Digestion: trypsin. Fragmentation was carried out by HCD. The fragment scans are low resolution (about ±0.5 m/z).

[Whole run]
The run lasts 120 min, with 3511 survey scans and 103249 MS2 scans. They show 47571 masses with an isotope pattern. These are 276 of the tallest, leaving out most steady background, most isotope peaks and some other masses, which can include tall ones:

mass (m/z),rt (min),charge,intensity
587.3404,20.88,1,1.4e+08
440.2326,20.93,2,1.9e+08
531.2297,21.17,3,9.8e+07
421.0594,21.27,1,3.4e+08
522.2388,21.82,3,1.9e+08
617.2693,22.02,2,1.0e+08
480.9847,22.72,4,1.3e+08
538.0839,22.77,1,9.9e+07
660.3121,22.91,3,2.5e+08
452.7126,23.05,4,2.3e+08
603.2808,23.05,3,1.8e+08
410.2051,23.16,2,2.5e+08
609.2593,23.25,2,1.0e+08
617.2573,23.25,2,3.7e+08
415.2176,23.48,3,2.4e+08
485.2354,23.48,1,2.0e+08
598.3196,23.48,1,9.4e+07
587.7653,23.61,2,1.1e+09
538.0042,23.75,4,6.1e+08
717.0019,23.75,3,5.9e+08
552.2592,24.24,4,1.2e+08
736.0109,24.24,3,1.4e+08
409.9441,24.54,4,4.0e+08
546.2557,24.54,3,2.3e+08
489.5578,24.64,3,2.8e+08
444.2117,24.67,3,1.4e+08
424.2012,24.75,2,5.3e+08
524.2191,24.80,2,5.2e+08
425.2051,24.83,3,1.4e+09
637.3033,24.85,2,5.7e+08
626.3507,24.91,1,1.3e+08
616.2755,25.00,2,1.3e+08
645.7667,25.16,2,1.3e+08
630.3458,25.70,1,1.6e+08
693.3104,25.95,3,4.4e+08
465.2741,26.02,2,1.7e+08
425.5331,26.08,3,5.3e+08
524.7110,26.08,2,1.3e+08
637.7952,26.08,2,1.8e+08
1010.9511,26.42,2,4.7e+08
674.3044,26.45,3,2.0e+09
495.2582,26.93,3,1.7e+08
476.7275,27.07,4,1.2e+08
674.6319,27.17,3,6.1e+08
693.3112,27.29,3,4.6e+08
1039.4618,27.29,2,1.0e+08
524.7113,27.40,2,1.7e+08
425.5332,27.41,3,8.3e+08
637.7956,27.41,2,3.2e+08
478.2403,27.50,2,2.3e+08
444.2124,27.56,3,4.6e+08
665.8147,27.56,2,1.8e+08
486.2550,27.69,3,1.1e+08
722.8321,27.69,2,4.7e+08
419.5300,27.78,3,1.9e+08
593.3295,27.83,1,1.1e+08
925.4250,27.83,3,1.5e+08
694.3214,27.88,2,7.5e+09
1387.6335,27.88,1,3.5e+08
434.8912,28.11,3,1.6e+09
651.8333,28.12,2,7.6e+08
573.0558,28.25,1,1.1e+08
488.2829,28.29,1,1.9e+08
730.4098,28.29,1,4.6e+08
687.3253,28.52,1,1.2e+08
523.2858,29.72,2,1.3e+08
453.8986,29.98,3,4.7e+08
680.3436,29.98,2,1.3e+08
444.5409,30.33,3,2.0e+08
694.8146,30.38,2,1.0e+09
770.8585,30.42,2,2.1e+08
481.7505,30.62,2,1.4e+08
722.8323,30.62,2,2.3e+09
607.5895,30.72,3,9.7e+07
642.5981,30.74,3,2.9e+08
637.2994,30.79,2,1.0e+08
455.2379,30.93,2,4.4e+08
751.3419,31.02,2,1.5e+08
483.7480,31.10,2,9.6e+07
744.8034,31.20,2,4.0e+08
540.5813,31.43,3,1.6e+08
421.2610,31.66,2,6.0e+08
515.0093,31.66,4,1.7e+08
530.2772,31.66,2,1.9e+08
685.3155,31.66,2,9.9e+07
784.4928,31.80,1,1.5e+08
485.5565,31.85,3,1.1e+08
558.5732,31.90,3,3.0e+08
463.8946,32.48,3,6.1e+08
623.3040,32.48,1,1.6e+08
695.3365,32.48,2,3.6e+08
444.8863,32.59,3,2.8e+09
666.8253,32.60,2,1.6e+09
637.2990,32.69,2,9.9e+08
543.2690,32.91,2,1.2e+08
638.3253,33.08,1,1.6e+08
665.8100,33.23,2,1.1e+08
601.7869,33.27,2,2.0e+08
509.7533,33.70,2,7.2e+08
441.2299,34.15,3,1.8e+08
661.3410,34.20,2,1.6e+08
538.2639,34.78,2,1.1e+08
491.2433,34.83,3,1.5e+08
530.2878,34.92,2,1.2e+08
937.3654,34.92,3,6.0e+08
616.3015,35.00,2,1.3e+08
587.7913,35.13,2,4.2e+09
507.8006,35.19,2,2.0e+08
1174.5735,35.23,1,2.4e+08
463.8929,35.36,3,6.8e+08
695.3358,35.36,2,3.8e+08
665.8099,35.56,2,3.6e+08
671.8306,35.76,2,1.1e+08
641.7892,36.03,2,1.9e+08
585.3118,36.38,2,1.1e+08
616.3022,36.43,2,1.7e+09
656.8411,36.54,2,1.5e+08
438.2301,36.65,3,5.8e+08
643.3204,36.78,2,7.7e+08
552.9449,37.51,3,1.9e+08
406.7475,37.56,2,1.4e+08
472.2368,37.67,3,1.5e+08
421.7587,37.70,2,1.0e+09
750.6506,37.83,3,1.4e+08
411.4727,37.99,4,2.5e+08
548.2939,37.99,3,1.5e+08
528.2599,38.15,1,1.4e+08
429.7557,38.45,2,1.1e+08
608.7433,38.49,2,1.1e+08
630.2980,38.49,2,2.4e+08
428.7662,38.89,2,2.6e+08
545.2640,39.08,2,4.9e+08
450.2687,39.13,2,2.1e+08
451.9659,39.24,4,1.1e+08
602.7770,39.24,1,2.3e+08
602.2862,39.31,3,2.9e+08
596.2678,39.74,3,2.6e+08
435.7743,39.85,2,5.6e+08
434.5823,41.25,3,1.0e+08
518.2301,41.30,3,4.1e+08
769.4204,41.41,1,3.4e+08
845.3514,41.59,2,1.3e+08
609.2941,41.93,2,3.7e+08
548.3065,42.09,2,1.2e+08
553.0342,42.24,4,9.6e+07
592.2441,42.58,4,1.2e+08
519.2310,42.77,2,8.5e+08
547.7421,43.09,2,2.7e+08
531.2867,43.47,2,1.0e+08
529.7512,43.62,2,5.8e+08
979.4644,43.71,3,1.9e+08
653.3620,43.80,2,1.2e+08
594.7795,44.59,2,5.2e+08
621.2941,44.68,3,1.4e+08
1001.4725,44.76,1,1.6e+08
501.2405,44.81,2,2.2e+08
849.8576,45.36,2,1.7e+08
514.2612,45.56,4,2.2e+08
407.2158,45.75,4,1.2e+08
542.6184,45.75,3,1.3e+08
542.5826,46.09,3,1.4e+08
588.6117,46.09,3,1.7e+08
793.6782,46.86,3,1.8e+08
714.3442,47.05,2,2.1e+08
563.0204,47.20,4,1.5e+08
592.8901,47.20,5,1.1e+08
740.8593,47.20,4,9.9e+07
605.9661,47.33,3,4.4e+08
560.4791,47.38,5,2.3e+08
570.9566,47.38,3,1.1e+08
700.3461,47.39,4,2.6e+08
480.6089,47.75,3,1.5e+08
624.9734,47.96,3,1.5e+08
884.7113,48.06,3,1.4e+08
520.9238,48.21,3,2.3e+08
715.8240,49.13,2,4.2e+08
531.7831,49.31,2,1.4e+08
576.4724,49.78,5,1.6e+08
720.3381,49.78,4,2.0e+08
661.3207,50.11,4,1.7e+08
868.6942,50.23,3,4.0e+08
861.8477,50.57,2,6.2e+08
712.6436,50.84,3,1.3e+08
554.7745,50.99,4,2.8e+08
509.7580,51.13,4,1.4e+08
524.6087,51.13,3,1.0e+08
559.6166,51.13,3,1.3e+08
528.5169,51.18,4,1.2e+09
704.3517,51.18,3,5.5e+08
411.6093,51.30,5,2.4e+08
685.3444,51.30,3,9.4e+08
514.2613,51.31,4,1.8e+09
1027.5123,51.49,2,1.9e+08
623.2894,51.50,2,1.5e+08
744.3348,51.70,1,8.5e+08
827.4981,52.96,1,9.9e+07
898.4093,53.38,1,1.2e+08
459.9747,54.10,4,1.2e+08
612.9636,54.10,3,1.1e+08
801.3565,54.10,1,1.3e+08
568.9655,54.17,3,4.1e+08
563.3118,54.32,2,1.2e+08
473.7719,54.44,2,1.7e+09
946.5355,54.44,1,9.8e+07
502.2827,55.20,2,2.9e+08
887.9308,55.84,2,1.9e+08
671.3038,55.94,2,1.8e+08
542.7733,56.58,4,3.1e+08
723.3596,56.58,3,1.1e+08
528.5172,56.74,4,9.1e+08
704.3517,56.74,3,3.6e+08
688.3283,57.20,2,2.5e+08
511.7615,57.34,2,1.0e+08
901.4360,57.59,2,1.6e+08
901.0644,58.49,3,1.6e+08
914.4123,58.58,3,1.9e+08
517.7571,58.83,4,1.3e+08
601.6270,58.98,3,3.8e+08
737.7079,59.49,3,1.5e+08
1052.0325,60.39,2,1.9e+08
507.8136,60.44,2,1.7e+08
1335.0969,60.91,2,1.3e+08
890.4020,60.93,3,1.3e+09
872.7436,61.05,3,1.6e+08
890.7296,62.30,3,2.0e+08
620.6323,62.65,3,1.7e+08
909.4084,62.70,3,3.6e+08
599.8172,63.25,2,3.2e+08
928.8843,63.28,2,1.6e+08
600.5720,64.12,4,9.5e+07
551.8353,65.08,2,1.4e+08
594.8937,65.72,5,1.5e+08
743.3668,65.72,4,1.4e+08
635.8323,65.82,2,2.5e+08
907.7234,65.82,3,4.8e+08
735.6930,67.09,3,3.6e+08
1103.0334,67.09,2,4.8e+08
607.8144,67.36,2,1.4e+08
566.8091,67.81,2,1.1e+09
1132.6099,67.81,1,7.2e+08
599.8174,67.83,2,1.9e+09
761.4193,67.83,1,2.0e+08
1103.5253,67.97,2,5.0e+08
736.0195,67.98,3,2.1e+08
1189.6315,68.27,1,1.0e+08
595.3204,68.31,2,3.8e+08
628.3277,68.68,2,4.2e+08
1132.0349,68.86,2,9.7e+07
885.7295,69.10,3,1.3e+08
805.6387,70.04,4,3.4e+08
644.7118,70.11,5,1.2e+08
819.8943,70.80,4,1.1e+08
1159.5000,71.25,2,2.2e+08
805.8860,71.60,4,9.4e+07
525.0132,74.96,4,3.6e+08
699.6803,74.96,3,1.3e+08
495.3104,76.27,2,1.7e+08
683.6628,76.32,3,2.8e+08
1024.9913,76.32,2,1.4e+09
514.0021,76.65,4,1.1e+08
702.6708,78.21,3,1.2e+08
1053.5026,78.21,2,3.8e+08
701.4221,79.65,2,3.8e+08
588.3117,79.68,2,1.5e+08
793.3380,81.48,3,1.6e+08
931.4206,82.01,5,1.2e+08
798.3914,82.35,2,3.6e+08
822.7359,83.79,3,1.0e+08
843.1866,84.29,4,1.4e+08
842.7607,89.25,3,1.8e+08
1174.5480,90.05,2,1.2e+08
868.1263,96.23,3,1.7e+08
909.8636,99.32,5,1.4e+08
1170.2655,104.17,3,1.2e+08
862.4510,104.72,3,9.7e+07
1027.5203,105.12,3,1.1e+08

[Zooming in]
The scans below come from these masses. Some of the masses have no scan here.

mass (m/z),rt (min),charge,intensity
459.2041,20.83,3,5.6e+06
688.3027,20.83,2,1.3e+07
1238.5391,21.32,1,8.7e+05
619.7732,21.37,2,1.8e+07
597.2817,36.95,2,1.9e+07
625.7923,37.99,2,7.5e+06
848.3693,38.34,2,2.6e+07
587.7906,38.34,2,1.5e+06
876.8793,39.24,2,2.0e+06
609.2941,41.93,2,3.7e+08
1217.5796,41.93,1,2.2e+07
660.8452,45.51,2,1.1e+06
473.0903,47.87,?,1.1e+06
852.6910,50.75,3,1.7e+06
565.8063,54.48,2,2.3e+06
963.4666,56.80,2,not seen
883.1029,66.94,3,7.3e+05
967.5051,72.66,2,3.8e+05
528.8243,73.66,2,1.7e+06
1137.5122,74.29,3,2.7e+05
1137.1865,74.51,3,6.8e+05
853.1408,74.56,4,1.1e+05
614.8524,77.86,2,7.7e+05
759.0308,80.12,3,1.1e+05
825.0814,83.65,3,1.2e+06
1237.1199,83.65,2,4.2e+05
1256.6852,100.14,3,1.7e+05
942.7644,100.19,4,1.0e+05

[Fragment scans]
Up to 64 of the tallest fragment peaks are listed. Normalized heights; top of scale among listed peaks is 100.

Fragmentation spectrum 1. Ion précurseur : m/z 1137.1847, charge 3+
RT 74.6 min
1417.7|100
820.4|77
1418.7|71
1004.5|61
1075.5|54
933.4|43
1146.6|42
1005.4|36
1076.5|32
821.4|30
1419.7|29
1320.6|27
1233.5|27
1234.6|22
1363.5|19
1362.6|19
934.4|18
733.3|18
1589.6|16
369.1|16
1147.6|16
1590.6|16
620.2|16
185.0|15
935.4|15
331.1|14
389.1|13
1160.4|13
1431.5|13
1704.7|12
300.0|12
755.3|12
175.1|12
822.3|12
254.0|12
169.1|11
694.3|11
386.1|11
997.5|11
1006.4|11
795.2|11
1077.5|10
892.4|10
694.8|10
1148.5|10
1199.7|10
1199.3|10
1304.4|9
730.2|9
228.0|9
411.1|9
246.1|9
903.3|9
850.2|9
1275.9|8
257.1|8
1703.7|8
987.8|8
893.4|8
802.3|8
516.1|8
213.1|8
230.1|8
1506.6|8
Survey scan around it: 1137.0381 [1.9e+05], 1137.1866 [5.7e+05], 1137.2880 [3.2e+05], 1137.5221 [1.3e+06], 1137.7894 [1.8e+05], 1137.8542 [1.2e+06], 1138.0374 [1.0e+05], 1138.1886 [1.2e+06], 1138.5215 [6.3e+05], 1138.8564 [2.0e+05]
Proposed peptide: SDPVGDLAHC[+57.0215]FYSGTVNGDPSSAAALSLC[+57.0215]EGVR
Est. probability: 0.99
Peak labels: 175.1 y1; 185.0 b2-H2O; 257.1 y2-NH3; 300.0 b3; 331.1 y3; 620.2 y5; 733.3 y6; 755.3 b8; 802.3 y7-H2O; 820.4 y7; 821.4 y7 13C; 892.4 b9; 933.4 y8; 934.4 y8 13C; 1004.5 y9; 1005.4 y9 13C; 1075.5 y10; 1076.5 y10 13C; 1146.6 y11; 1147.6 y11 13C; 1233.5 y12; 1234.6 y12 13C; 1320.6 y13; 1362.6 b12; 1363.5 y26++; 1417.7 y14; 1418.7 y14 13C; 1431.5 b13-H2O; 1506.6 b14; 1589.6 b15-H2O or y16; 1703.7 y17

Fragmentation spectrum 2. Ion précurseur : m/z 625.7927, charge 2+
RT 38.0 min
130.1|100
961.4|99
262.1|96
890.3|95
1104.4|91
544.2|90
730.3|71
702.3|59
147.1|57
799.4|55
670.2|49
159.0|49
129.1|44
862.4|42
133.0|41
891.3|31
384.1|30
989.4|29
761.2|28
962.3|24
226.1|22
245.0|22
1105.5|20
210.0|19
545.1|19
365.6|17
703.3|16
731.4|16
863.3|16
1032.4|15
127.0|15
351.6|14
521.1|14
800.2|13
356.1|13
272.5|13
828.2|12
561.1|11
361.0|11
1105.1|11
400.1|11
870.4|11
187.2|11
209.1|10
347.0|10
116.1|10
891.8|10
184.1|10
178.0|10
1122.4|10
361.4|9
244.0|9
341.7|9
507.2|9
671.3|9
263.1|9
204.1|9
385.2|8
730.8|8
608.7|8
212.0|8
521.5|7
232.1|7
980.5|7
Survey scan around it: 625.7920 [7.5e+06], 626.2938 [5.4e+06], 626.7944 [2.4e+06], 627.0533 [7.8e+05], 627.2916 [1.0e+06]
Proposed peptide: [+57.0215]-RGIC[+57.0215]WC[+57.0215]VDK
Est. probability: 0.45
Peak labels: 129.1 y1-H2O; 130.1 y1-NH3; 147.1 y1; 159.0 imm. W; 262.1 y2; 272.5 b4++; 356.1 a3; 361.0 y3; 365.6 b5++; 384.1 b3; 385.2 b3 13C; 521.1 y4; 544.2 b4; 545.1 b4 13C; 730.3 b5; 890.3 b6; 891.3 b6 13C; 980.5 y7; 989.4 b7; 1104.4 b8

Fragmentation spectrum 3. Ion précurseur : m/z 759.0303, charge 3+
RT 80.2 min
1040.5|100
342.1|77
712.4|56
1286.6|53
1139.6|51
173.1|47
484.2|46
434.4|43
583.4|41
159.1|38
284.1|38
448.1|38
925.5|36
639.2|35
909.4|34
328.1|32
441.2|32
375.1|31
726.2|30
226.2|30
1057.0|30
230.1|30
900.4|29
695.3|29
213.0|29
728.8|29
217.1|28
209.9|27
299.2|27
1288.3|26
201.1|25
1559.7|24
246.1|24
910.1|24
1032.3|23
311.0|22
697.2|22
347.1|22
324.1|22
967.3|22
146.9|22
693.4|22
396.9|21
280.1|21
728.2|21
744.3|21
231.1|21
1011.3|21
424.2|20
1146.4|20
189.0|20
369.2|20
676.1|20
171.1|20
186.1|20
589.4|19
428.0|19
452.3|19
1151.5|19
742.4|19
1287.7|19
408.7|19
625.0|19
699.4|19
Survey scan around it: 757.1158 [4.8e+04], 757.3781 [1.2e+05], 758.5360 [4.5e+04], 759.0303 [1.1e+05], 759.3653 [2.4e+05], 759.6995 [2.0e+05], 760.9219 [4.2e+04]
Proposed peptide: DPEVQFSWFVDNVEVHTAR
Est. probability: 0.99
Peak labels: 159.1 imm. W; 213.0 b2; 246.1 y2; 324.1 b3-H2O; 342.1 b3; 347.1 y3; 441.2 b4; 484.2 y4; 583.4 y5; 676.1 b11++; 695.3 y6-NH3; 712.4 y6; 925.5 y8; 967.3 y16++; 1032.3 y17++; 1040.5 y9; 1139.6 y10; 1286.6 y11; 1287.7 y11 13C; 1559.7 y13

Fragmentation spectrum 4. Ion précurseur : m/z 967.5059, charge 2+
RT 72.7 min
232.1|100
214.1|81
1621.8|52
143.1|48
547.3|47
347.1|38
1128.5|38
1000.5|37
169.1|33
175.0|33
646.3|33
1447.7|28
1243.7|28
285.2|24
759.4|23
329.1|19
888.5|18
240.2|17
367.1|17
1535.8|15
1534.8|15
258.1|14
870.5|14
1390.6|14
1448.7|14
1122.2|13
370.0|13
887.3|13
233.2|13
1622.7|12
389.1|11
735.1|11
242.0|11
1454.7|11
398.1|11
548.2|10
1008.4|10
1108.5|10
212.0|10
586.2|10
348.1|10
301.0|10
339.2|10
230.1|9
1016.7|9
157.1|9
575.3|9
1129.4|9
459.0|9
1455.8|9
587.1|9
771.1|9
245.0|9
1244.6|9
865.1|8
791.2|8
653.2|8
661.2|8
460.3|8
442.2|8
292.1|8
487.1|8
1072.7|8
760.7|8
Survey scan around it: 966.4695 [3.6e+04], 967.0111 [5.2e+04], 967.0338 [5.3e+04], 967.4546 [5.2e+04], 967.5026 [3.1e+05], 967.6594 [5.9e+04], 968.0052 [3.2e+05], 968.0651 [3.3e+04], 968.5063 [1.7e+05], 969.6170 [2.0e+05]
Proposed peptide: AAAVSSGFDGAIQLVSLN[+0.9840]GR
Est. probability: 0.98
Peak labels: 143.1 b2; 157.1 y1-H2O; 175.0 y1; 214.1 b3; 232.1 y2; 285.2 a4; 329.1 y3-H2O; 347.1 y3; 442.2 y4-H2O; 460.3 y4; 487.1 b6; 547.3 y5; 548.2 y5 13C; 646.3 y6; 759.4 y7; 870.5 y8-NH3; 887.3 y8; 1000.5 y9; 1128.5 y11; 1129.4 y11 13C; 1243.7 y12; 1244.6 y12 13C; 1390.6 y13; 1447.7 y14; 1448.7 y14 13C; 1534.8 y15; 1535.8 y15 13C; 1621.8 y16; 1622.7 y16 13C

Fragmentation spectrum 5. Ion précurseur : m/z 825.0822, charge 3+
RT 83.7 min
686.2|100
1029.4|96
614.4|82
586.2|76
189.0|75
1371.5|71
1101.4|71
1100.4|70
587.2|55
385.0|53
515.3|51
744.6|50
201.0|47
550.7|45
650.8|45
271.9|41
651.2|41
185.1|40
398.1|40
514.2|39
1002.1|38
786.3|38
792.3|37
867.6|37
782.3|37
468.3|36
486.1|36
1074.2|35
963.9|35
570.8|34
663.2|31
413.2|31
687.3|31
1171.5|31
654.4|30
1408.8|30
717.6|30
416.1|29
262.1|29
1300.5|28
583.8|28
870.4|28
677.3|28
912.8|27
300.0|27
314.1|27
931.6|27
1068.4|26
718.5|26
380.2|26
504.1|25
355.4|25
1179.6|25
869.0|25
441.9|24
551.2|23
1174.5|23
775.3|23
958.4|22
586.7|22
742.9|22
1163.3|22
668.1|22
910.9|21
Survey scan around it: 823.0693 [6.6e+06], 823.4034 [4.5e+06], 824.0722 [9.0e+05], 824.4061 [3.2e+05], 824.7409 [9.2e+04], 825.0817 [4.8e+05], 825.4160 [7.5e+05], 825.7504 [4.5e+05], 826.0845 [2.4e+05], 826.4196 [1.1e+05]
Proposed peptide: TGPAASTLSDGAAAEALVESSEVAVIG
Est. probability: 0.90
Peak labels: 189.0 y2; 398.1 b5; 550.7 b13++; 586.7 b14++; 650.8 b15++; 677.3 b16-H2O++; 686.2 b16++; 742.9 b17++; 786.3 b9; 792.3 b18++; 958.4 b11; 1029.4 b12; 1100.4 b13; 1171.5 b14; 1300.5 b15; 1371.5 b16

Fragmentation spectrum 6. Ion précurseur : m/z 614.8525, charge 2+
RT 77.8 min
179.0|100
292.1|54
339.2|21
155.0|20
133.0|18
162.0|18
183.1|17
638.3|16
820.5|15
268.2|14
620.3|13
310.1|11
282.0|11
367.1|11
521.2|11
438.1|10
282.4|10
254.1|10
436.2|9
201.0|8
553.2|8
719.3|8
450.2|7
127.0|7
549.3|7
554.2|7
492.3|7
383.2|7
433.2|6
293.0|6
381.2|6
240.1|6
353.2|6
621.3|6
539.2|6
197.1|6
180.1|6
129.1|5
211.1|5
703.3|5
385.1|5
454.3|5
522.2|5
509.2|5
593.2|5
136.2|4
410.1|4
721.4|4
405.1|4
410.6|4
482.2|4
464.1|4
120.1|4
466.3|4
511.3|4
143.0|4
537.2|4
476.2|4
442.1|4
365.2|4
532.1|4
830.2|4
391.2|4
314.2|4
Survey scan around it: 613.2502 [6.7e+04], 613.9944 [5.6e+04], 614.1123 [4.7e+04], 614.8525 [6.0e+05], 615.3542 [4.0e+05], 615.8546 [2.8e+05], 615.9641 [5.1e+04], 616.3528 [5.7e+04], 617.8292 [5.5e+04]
Proposed peptide: GPIVATVVTVLC[+57.0215]
Est. probability: 0.99
Peak labels: 127.0 a2; 155.0 b2; 162.0 y1-NH3; 179.0 y1; 240.1 a3; 268.2 b3; 292.1 y2; 339.2 a4; 367.1 b4; 391.2 y3; 410.1 a5; 438.1 b5; 492.3 y4; 521.2 b6-H2O; 522.2 b6-H2O 13C; 539.2 b6; 620.3 b7-H2O; 621.3 b7-H2O 13C; 638.3 b7; 719.3 b8-H2O; 820.5 b9-H2O

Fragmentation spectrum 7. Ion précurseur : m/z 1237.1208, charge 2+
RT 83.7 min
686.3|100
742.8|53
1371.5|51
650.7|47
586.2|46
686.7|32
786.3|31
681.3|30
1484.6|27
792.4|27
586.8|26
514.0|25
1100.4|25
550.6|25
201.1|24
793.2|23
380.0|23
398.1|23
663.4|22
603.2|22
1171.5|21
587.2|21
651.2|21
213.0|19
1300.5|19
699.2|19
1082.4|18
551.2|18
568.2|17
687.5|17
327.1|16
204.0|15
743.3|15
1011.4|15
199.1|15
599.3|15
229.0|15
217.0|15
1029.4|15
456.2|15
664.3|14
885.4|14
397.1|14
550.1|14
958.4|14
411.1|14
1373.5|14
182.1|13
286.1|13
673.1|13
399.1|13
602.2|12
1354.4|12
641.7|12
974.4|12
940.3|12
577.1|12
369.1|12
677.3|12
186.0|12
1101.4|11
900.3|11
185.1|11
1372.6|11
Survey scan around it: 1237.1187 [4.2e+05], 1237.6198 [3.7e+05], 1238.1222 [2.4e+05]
The same neutral mass as scan 5, at another charge and at about the same time. Shared peaks include that scan's b5, b9, b11, b12, b13, b14, b15 and b16.
Proposed peptide: TGPAASTLSDGAAAEALVESSEVAVIG
Est. probability: 0.99
Peak labels: 327.1 b4; 398.1 b5; 568.2 b7-H2O; 586.2 b7; 587.2 y6; 681.3 b8-H2O; 699.2 b8; 743.3 y8-H2O; 786.3 b9; 940.3 b11-H2O; 958.4 b11; 1011.4 b12-H2O; 1029.4 b12; 1082.4 b13-H2O; 1100.4 b13; 1101.4 b13 13C; 1171.5 b14; 1300.5 b15; 1371.5 b16; 1372.6 b16 13C; 1373.5 y14; 1484.6 b17

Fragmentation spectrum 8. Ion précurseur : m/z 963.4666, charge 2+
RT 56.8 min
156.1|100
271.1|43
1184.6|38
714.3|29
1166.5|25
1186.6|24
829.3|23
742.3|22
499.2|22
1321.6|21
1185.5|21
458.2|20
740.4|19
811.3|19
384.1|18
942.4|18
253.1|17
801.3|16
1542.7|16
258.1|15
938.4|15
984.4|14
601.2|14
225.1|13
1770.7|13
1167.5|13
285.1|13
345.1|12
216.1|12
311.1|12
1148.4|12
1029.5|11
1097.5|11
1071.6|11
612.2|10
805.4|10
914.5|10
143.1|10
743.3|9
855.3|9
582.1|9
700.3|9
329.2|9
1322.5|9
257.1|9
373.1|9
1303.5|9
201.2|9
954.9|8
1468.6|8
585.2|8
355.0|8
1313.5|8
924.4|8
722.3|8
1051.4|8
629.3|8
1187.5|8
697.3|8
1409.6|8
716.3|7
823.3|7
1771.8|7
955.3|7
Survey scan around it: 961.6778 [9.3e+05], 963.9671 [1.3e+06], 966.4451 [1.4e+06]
Proposed peptide: LSQEFHSLEDKLDLDH
Est. probability: 0.99
Peak labels: 156.1 y1; 201.2 b2; 253.1 y2-H2O; 271.1 y2; 311.1 b3-H2O; 329.2 b3; 384.1 y3; 458.2 b4; 499.2 y4; 612.2 y5; 714.3 a6; 722.3 y6-H2O; 740.4 y6; 742.3 b6; 743.3 b6 13C; 801.3 a7; 811.3 b7-H2O; 829.3 b7; 855.3 y7; 914.5 a8; 924.4 b8-H2O; 942.4 b8; 984.4 y8; 1071.6 b9; 1097.5 y9; 1166.5 y10-H2O; 1167.5 y10-H2O 13C; 1184.6 y10; 1185.5 y10 13C; 1186.6 b10; 1187.5 b10 13C; 1303.5 y11-H2O; 1321.6 y11; 1322.5 y11 13C; 1409.6 b12-H2O; 1468.6 y12; 1542.7 b13; 1770.7 b15; 1771.8 b15 13C

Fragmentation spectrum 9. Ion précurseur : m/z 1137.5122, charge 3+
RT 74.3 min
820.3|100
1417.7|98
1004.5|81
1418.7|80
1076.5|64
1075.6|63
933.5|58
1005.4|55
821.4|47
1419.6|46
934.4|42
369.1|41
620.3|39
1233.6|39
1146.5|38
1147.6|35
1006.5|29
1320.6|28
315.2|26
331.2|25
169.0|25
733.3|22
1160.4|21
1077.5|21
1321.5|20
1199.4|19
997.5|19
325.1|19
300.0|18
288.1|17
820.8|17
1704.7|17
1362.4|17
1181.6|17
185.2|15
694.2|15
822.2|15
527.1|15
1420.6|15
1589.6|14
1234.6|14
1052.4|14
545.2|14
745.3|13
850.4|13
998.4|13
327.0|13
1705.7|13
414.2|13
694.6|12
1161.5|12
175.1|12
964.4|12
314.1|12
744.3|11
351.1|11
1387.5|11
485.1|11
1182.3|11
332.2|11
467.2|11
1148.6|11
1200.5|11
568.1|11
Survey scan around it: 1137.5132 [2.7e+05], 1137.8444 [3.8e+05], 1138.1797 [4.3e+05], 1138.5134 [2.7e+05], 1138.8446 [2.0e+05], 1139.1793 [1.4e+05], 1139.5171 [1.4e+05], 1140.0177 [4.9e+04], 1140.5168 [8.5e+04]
Against scan 1, this peptide measures about 0.98 Da heavier. Shared peaks include scan 1's y7, y8, y9, y10, y11, y12, y13 and y14.
Proposed peptide: SDPVGDLAHC[+57.0215]FYSGTVN[+0.9840]GDPSSAAALSLC[+57.0215]EGVR
Est. probability: 0.90
Peak labels: 175.1 y1; 300.0 b3; 314.1 y3-NH3; 331.2 y3; 467.2 y8++; 620.3 y5; 733.3 y6; 820.3 y7; 933.5 y8; 934.4 y8 13C; 997.5 b19++; 1004.5 y9; 1005.4 y9 13C; 1052.4 b10; 1075.6 y10; 1146.5 y11; 1181.6 b11-H2O; 1199.4 b11; 1200.5 b11 13C; 1233.6 y12; 1234.6 y12 13C; 1320.6 y13; 1321.5 y13 13C; 1362.4 b12; 1417.7 y14; 1418.7 y14 13C; 1589.6 y16 or b15-H2O; 1704.7 y17; 1705.7 y17 13C

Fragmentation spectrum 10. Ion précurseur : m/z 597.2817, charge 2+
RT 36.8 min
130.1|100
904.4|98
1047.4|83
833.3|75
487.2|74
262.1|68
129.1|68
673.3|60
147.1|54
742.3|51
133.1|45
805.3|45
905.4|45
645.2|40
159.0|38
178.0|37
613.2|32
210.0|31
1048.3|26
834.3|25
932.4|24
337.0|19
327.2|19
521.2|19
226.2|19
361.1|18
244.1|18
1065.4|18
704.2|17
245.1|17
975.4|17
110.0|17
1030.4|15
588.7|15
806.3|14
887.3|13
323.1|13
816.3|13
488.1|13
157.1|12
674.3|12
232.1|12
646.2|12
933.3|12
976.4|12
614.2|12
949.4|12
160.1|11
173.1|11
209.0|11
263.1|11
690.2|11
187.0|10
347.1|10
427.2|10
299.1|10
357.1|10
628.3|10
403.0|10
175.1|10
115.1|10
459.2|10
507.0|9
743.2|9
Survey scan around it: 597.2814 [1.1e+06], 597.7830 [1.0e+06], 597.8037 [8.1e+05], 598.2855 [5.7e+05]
Proposed peptide: RGIC[+57.0215]WC[+57.0215]VDK
Est. probability: 0.90
Not ruled out: RGLC[+57.0215]WC[+57.0215]VDK, probability 0.05
Peak labels (top candidate): 129.1 a1 or y1-H2O; 130.1 y1-NH3; 147.1 y1; 159.0 imm. W; 244.1 y2-H2O or b4++; 262.1 y2; 299.1 a3; 327.2 b3; 361.1 y3; 459.2 a4; 487.2 b4; 488.1 b4 13C; 521.2 y4; 673.3 b5; 674.3 b5 13C; 690.2 y5-NH3; 816.3 b6-NH3; 833.3 b6; 834.3 b6 13C; 932.4 b7; 933.3 b7 13C; 1030.4 b8-NH3; 1047.4 b8; 1048.3 b8 13C

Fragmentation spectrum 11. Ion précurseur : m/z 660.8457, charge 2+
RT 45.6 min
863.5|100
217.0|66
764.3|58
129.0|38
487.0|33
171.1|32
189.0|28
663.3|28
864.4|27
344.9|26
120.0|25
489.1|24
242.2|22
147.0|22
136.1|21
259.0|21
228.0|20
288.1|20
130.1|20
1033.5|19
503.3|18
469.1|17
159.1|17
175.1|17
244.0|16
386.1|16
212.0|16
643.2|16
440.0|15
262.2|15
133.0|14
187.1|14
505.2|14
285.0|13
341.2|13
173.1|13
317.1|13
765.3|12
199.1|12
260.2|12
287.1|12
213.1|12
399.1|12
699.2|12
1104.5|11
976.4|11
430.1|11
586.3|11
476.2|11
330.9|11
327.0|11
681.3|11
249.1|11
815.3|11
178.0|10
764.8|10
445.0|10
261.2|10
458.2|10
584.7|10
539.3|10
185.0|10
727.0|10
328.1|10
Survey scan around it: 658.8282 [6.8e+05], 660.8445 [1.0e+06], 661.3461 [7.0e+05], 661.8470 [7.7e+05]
Proposed peptide: TDAGLVTC[+57.0215]GSVLK
Est. probability: 0.99
Peak labels: 129.0 y1-H2O; 147.0 y1; 189.0 a2; 199.1 b2-H2O; 217.0 b2; 242.2 y2-H2O; 288.1 b3; 317.1 a4; 327.0 b4-H2O; 341.2 y3-H2O; 458.2 b5; 503.3 y5; 539.3 b6-H2O; 663.3 y6; 764.3 y7; 863.5 y8; 864.4 y8 13C; 976.4 y9; 1033.5 y10; 1104.5 y11

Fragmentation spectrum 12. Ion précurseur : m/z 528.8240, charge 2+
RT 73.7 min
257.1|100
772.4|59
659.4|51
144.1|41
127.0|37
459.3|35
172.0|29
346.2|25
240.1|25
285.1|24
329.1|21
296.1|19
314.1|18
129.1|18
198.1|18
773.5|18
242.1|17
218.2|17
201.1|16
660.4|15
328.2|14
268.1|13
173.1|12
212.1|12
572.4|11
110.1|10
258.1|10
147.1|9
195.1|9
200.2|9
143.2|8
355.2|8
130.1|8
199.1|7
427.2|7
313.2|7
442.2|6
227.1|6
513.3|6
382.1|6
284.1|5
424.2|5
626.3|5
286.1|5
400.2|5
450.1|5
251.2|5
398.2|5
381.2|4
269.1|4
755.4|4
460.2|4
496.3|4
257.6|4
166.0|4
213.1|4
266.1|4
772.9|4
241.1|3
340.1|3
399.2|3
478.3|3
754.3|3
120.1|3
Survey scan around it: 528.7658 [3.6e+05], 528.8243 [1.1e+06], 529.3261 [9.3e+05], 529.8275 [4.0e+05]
Proposed peptide: [+57.0215]-NLLSLLQAK
Est. probability: 0.80
Peak labels: 129.1 y1-H2O; 144.1 a1; 147.1 y1; 172.0 b1; 200.2 y2-H2O; 201.1 y2-NH3; 218.2 y2; 257.1 a2; 268.1 b2-NH3; 285.1 b2; 328.2 y3-H2O; 329.1 y3-NH3; 346.2 y3; 381.2 b3-NH3; 398.2 b3; 442.2 y4-NH3; 459.3 y4; 460.2 y4 13C; 572.4 y5; 659.4 y6; 660.4 y6 13C; 755.4 y7-NH3; 772.4 y7

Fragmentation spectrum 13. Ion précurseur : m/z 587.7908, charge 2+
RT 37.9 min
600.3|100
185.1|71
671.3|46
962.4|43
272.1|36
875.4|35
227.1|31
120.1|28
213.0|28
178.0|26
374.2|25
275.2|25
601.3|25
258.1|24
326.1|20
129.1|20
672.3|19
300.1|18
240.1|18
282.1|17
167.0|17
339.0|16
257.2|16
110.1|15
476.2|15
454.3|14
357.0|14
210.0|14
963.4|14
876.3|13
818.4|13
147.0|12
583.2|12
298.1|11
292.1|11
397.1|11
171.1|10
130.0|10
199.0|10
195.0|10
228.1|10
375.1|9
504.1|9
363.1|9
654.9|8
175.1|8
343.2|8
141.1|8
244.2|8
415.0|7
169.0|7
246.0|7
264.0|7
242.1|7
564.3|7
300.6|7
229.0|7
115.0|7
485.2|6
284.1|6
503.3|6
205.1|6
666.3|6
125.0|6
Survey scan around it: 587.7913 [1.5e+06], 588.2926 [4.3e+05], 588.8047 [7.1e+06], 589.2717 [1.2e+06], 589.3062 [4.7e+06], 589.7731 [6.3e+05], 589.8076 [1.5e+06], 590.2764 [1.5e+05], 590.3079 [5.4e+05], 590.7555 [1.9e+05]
Proposed peptide: DPSGFAPEVQK
Est. probability: 0.99
Peak labels: 120.1 imm. F; 129.1 y1-H2O; 147.0 y1; 185.1 a2; 195.0 b2-H2O; 213.0 b2; 257.2 y2-H2O; 258.1 y2-NH3; 272.1 a3; 275.2 y2; 282.1 b3-H2O; 300.1 b3; 300.6 y5++; 339.0 b4-H2O; 357.0 b4; 374.2 y3; 375.1 y3 13C; 476.2 a5; 485.2 y4-H2O; 503.3 y4; 504.1 b5; 600.3 y5; 601.3 y5 13C; 671.3 y6; 818.4 y7; 875.4 y8; 876.3 y8 13C; 962.4 y9; 963.4 y9 13C

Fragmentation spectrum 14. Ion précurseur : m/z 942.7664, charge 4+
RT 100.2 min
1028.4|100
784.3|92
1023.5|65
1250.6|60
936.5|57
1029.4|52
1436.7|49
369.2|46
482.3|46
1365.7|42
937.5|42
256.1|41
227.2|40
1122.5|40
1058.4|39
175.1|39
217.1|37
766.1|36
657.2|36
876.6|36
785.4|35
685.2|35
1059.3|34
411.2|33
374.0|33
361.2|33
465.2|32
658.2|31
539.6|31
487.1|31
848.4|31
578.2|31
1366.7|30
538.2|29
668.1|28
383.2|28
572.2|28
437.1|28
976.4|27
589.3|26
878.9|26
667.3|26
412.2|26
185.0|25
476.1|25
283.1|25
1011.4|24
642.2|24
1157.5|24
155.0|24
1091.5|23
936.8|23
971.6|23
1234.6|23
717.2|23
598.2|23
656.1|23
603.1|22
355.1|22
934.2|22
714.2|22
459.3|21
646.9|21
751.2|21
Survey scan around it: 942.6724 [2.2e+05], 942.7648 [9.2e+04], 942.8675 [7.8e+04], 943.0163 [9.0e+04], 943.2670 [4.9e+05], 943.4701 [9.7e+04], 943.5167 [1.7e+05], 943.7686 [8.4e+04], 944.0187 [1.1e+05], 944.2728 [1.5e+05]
Proposed peptide: LLILAAPPVGNIGDC[+57.0215]SVVSTIQLADQVSPHLLDVSR
Est. probability: 0.90
Peak labels: 175.1 y1; 227.2 b2; 361.2 y3; 476.1 y4; 589.3 y5; 936.5 y8; 1023.5 y9; 1122.5 y10; 1157.5 b23-H2O++; 1250.6 y11; 1365.7 y12; 1366.7 y12 13C; 1436.7 y13

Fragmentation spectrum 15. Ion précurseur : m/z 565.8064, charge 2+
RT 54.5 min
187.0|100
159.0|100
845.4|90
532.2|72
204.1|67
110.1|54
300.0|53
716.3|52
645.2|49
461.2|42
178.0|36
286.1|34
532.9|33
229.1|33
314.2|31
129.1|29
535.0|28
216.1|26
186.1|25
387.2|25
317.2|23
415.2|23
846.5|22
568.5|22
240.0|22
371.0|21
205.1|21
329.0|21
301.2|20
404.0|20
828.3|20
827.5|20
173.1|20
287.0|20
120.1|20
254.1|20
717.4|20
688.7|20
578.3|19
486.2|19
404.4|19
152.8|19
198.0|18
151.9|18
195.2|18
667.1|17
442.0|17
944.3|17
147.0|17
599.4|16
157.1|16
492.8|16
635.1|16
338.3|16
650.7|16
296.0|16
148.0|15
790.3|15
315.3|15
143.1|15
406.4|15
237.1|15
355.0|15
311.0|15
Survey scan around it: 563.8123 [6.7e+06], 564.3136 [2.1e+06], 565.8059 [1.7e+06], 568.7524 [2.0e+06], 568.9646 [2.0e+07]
Proposed peptide: DAVEALAGSLGK
Est. probability: 0.99
Peak labels: 147.0 y1; 159.0 a2; 186.1 y2-H2O; 187.0 b2; 204.1 y2; 286.1 b3; 317.2 y3; 387.2 a4 or y4-NH3; 415.2 b4; 461.2 y5; 486.2 b5; 532.2 y6; 645.2 y7; 716.3 y8; 717.4 y8 13C; 845.4 y9; 846.5 y9 13C; 944.3 y10

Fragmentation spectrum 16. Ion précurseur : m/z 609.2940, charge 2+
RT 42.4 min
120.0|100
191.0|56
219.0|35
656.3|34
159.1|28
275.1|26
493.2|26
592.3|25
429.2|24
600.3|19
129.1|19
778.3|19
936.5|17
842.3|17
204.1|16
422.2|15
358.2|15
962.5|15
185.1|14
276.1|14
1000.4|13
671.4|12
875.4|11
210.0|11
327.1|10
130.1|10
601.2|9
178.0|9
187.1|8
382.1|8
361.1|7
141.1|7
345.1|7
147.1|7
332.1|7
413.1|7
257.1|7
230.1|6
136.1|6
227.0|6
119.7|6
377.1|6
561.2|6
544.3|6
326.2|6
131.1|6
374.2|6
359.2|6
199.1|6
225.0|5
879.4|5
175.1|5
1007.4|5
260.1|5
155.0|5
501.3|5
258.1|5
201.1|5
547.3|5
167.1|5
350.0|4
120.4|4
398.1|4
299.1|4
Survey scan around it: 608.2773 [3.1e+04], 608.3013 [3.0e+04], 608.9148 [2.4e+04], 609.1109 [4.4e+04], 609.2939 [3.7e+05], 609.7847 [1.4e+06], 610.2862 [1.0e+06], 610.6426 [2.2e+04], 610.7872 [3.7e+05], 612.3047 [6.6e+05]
Compared with scan 13, the neutral mass is about 43.01 Da heavier. Recurring here: that scan's y1, y2, y3, y6, y8 and y9. Shifted by that mass: that scan's b5 to 547.3.
Proposed peptide: [+43.0058]-DPSGFAPEVQK
Est. probability: 0.85
Peak labels: 120.0 imm. F; 129.1 y1-H2O; 147.1 y1; 159.1 b1; 257.1 y2-H2O; 275.1 y2; 327.1 y6-H2O++; 374.2 y3; 382.1 b4-H2O; 429.2 y8-H2O++; 547.3 b5; 671.4 y6; 875.4 y8; 962.5 y9

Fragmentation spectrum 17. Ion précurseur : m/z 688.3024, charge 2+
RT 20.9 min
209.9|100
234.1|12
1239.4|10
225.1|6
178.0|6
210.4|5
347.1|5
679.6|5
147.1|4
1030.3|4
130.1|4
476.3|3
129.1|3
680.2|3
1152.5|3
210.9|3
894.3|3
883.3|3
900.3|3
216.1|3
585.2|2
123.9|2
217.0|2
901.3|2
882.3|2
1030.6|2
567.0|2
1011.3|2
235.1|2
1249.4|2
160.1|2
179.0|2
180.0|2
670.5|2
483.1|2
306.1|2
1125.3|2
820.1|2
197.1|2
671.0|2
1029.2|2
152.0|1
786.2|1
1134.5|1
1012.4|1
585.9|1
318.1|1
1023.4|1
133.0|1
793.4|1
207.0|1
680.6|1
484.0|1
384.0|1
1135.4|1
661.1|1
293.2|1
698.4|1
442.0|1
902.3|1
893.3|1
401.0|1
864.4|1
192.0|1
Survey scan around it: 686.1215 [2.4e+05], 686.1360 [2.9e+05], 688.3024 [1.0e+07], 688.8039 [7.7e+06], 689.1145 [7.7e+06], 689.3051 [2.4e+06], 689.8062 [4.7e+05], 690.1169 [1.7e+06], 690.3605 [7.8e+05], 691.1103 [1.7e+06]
Proposed peptide: HSEETNSDELSK
Est. probability: 0.99
Peak labels: 129.1 y1-H2O; 130.1 y1-NH3; 147.1 y1; 216.1 y2-H2O; 225.1 b2; 234.1 y2; 347.1 y3; 476.3 y4; 680.2 b6-H2O; 882.3 b8-H2O; 883.3 b8-NH3; 900.3 b8

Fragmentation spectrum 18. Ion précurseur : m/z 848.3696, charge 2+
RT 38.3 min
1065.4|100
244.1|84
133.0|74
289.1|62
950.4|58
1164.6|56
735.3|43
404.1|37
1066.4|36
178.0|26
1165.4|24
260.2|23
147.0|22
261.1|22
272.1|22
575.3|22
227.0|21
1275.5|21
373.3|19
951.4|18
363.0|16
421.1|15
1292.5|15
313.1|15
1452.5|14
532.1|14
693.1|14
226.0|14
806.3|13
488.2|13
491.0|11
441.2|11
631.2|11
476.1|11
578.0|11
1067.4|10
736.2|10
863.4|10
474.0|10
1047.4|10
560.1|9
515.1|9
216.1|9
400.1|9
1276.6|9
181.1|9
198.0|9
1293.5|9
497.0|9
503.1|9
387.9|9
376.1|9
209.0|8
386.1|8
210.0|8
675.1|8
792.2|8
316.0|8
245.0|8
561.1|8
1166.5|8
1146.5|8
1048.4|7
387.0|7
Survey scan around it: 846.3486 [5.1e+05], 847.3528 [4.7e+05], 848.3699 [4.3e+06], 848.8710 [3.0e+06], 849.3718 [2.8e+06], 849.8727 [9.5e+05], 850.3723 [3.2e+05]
Proposed peptide: DQC[+57.0215]QVDSQC[+57.0215]SDLLK
Est. probability: 0.99
Peak labels: 147.0 y1; 216.1 a2; 226.0 b2-H2O; 227.0 b2-NH3; 244.1 b2; 260.2 y2; 373.3 y3; 376.1 a3; 386.1 b3-H2O; 404.1 b3; 488.2 y4; 515.1 b4-NH3; 532.1 b4; 575.3 y5; 631.2 b5; 735.3 y6; 736.2 y6 13C; 863.4 y7; 950.4 y8; 951.4 y8 13C; 1047.4 y9-H2O; 1065.4 y9; 1066.4 y9 13C; 1146.5 y10-H2O; 1164.6 y10; 1165.4 y10 13C; 1292.5 y11; 1293.5 y11 13C; 1452.5 y12

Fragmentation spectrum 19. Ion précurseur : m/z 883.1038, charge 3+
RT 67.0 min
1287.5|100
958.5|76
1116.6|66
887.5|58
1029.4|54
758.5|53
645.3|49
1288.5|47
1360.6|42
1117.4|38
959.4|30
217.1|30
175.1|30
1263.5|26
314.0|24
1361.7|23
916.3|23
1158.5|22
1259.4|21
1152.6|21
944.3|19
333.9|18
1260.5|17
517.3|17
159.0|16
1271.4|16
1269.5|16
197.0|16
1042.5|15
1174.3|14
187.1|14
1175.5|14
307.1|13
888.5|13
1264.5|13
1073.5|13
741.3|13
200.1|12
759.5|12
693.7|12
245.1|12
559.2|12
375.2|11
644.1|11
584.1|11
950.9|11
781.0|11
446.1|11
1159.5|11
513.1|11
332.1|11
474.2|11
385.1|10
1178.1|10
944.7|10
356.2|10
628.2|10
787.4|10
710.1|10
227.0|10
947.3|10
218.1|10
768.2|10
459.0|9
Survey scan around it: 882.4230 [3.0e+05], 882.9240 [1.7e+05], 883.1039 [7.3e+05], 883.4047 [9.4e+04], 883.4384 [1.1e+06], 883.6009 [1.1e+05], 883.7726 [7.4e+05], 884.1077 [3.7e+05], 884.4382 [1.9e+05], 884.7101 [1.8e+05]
Proposed peptide: LTESVNRDNEEPFSAAEIQAALSR
Est. probability: 0.99
Peak labels: 175.1 y1; 187.1 a2; 197.0 b2-H2O; 245.1 y2-NH3; 375.2 y3; 446.1 y4; 517.3 y5; 645.3 y6; 758.5 y7; 759.5 y7 13C; 887.5 y8; 888.5 y8 13C; 958.5 y9; 959.4 y9 13C; 1029.4 b9 or y10; 1116.6 y11; 1117.4 y11 13C; 1152.6 y21++; 1158.5 b10; 1159.5 b10 13C; 1263.5 y12; 1264.5 y12 13C; 1269.5 b11-H2O; 1287.5 b11; 1288.5 b11 13C; 1360.6 y13; 1361.7 y13 13C

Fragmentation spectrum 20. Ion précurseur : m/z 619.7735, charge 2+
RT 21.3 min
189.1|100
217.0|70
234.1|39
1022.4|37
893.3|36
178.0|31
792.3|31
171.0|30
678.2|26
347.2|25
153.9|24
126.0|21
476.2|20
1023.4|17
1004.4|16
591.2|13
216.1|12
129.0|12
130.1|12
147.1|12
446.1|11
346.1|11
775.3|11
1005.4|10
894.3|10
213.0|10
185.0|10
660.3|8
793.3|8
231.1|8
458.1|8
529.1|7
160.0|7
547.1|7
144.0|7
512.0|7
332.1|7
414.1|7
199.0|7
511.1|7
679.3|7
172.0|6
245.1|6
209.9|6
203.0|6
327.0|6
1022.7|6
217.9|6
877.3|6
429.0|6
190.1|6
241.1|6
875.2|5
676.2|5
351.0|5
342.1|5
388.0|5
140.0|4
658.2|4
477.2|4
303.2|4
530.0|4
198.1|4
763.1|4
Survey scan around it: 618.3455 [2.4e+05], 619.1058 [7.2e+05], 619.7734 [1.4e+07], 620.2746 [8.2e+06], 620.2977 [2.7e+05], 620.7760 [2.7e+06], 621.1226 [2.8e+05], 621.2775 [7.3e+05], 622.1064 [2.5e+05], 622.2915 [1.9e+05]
Relative to scan 17, the neutral mass is about 137.06 Da lighter. Shared peaks include that scan's y1, y2, y3 and y4. Shifted by that mass: scan 17's b8 to 763.1 (b7 here).
Proposed peptide: SEETNSDELSK
Est. probability: 0.99
Peak labels: 129.0 y1-H2O; 147.1 y1; 189.1 a2; 199.0 b2-H2O; 216.1 y2-H2O; 217.0 b2; 234.1 y2; 346.1 b3; 347.2 y3; 429.0 b4-H2O; 458.1 y4-H2O; 476.2 y4; 477.2 y4 13C; 591.2 y5; 660.3 y6-H2O; 678.2 y6; 679.3 y6 13C; 763.1 b7; 775.3 y7-NH3; 792.3 y7; 793.3 y7 13C; 875.2 b8-NH3; 893.3 y8; 894.3 y8 13C; 1004.4 y9-H2O; 1022.4 y9

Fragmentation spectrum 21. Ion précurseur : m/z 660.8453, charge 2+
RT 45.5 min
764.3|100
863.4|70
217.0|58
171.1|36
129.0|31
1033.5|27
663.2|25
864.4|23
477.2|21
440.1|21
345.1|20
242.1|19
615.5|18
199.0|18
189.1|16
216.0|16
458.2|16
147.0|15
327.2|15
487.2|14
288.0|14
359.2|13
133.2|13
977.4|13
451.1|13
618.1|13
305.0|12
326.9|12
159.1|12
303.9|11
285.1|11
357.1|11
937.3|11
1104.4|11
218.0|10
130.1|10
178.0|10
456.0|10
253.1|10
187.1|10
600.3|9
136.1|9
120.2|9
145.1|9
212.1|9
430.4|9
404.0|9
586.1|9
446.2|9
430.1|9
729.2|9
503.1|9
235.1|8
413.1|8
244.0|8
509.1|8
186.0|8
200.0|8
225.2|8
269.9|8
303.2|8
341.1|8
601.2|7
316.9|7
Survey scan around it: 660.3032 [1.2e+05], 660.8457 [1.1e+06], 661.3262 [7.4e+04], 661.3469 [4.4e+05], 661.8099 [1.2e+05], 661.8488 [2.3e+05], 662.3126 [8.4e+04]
Same precursor as scan 11 and at about the same time. Shared peaks include that scan's b3, b5, y1, y6, y7, y8, y10 and y11.
Proposed peptide: TDAGLVTC[+57.0215]GSVLK
Est. probability: 0.99
Peak labels: 129.0 y1-H2O; 147.0 y1; 189.1 a2; 199.0 b2-H2O; 217.0 b2; 242.1 y2-H2O; 269.9 b3-H2O; 288.0 b3; 341.1 y3-H2O; 345.1 b4; 359.2 y3; 440.1 b5-H2O; 446.2 y4; 458.2 b5; 663.2 y6; 764.3 y7; 863.4 y8; 864.4 y8 13C; 1033.5 y10; 1104.4 y11

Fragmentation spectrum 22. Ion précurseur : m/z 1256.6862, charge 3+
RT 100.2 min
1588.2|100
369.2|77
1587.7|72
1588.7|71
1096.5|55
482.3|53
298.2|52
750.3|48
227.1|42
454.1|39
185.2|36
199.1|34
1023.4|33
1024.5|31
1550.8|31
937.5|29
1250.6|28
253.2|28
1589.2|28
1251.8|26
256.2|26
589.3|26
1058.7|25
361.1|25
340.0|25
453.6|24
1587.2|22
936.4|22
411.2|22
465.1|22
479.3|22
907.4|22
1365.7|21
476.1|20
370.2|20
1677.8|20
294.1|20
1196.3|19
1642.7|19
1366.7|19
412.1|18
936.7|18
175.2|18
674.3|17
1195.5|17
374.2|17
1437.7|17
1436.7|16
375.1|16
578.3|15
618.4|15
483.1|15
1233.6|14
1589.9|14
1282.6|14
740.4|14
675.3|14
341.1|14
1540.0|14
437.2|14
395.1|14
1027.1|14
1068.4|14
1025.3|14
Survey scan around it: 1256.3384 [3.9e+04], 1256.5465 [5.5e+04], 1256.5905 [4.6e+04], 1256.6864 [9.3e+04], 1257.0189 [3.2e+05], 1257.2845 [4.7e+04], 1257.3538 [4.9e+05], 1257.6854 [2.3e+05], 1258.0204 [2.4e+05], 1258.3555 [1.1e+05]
Same neutral mass as scan 14, in a different charge state and at about the same time. The peaks in common include that scan's y3, y4, y5, y8, y9, y11, y12 and y13.
Proposed peptide: LLILAAPPVGNIGDC[+57.0215]SVVSTIQLADQVSPHLLDVSR
Est. probability: 0.90
Peak labels: 199.1 a2; 227.1 b2; 298.2 b6++; 361.1 y3; 476.1 y4; 589.3 y5; 936.4 y8; 1023.4 y9; 1058.7 y30+++; 1233.6 y11-NH3; 1250.6 y11; 1251.8 y11 13C; 1365.7 y12; 1366.7 y12 13C; 1436.7 y13; 1437.7 y13 13C; 1587.7 y30++; 1677.8 y15

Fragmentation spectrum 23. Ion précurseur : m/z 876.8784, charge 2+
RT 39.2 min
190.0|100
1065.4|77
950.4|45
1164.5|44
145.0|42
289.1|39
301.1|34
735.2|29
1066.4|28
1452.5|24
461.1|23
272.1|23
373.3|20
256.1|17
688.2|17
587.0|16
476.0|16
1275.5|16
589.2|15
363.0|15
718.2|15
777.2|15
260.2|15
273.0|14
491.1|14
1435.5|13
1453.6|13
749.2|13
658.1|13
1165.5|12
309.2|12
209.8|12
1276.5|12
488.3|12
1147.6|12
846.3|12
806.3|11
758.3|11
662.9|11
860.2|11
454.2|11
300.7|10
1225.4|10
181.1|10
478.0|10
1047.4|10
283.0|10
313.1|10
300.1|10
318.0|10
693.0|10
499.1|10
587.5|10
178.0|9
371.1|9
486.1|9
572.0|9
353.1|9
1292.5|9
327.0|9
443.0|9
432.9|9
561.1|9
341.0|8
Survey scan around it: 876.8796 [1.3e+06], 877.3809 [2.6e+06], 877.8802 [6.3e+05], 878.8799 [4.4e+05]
Proposed peptide: [+57.0215]-DQC[+57.0215]QVDSQC[+57.0215]SDLLK
Est. probability: 0.45
Not ruled out: D[+57.0215]QC[+57.0215]QVDSQC[+57.0215]SDLLK, probability 0.20
Peak labels (top candidate): 145.0 a1; 260.2 y2; 283.0 b2-H2O; 301.1 b2; 373.3 y3; 443.0 b3-H2O; 461.1 b3; 488.3 y4; 561.1 a4; 572.0 b4-NH3; 589.2 b4; 688.2 b5; 735.2 y6; 846.3 y7-NH3; 950.4 y8; 1047.4 y9-H2O; 1065.4 y9; 1066.4 y9 13C; 1164.5 y10; 1165.5 y10 13C; 1275.5 y11-NH3; 1276.5 y11-NH3 13C; 1292.5 y11; 1452.5 y12; 1453.6 y12 13C

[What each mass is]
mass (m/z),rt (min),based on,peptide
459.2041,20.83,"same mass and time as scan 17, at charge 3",HSEETNSDELSK
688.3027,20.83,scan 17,HSEETNSDELSK
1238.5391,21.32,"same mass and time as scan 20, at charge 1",SEETNSDELSK
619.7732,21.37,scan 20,SEETNSDELSK
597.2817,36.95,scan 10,RGIC[+57.0215]WC[+57.0215]VDK
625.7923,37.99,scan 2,[+57.0215]-RGIC[+57.0215]WC[+57.0215]VDK (only a guess)
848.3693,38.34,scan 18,DQC[+57.0215]QVDSQC[+57.0215]SDLLK
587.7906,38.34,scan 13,DPSGFAPEVQK
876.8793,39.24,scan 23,[+57.0215]-DQC[+57.0215]QVDSQC[+57.0215]SDLLK (only a guess)
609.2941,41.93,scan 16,[+43.0058]-DPSGFAPEVQK
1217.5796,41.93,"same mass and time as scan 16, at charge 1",[+43.0058]-DPSGFAPEVQK
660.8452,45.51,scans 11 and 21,TDAGLVTC[+57.0215]GSVLK
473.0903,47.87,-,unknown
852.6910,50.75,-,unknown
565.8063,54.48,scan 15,DAVEALAGSLGK
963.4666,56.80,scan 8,LSQEFHSLEDKLDLDH
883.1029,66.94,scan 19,LTESVNRDNEEPFSAAEIQAALSR
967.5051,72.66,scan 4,AAAVSSGFDGAIQLVSLN[+0.9840]GR
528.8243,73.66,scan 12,[+57.0215]-NLLSLLQAK (uncertain)
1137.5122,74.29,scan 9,SDPVGDLAHC[+57.0215]FYSGTVN[+0.9840]GDPSSAAALSLC[+57.0215]EGVR
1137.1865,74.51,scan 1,SDPVGDLAHC[+57.0215]FYSGTVNGDPSSAAALSLC[+57.0215]EGVR
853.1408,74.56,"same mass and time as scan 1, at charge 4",SDPVGDLAHC[+57.0215]FYSGTVNGDPSSAAALSLC[+57.0215]EGVR
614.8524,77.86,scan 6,GPIVATVVTVLC[+57.0215]
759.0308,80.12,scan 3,DPEVQFSWFVDNVEVHTAR
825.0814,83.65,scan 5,TGPAASTLSDGAAAEALVESSEVAVIG
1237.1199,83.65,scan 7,TGPAASTLSDGAAAEALVESSEVAVIG
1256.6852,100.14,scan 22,LLILAAPPVGNIGDC[+57.0215]SVVSTIQLADQVSPHLLDVSR
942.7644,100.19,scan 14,LLILAAPPVGNIGDC[+57.0215]SVVSTIQLADQVSPHLLDVSR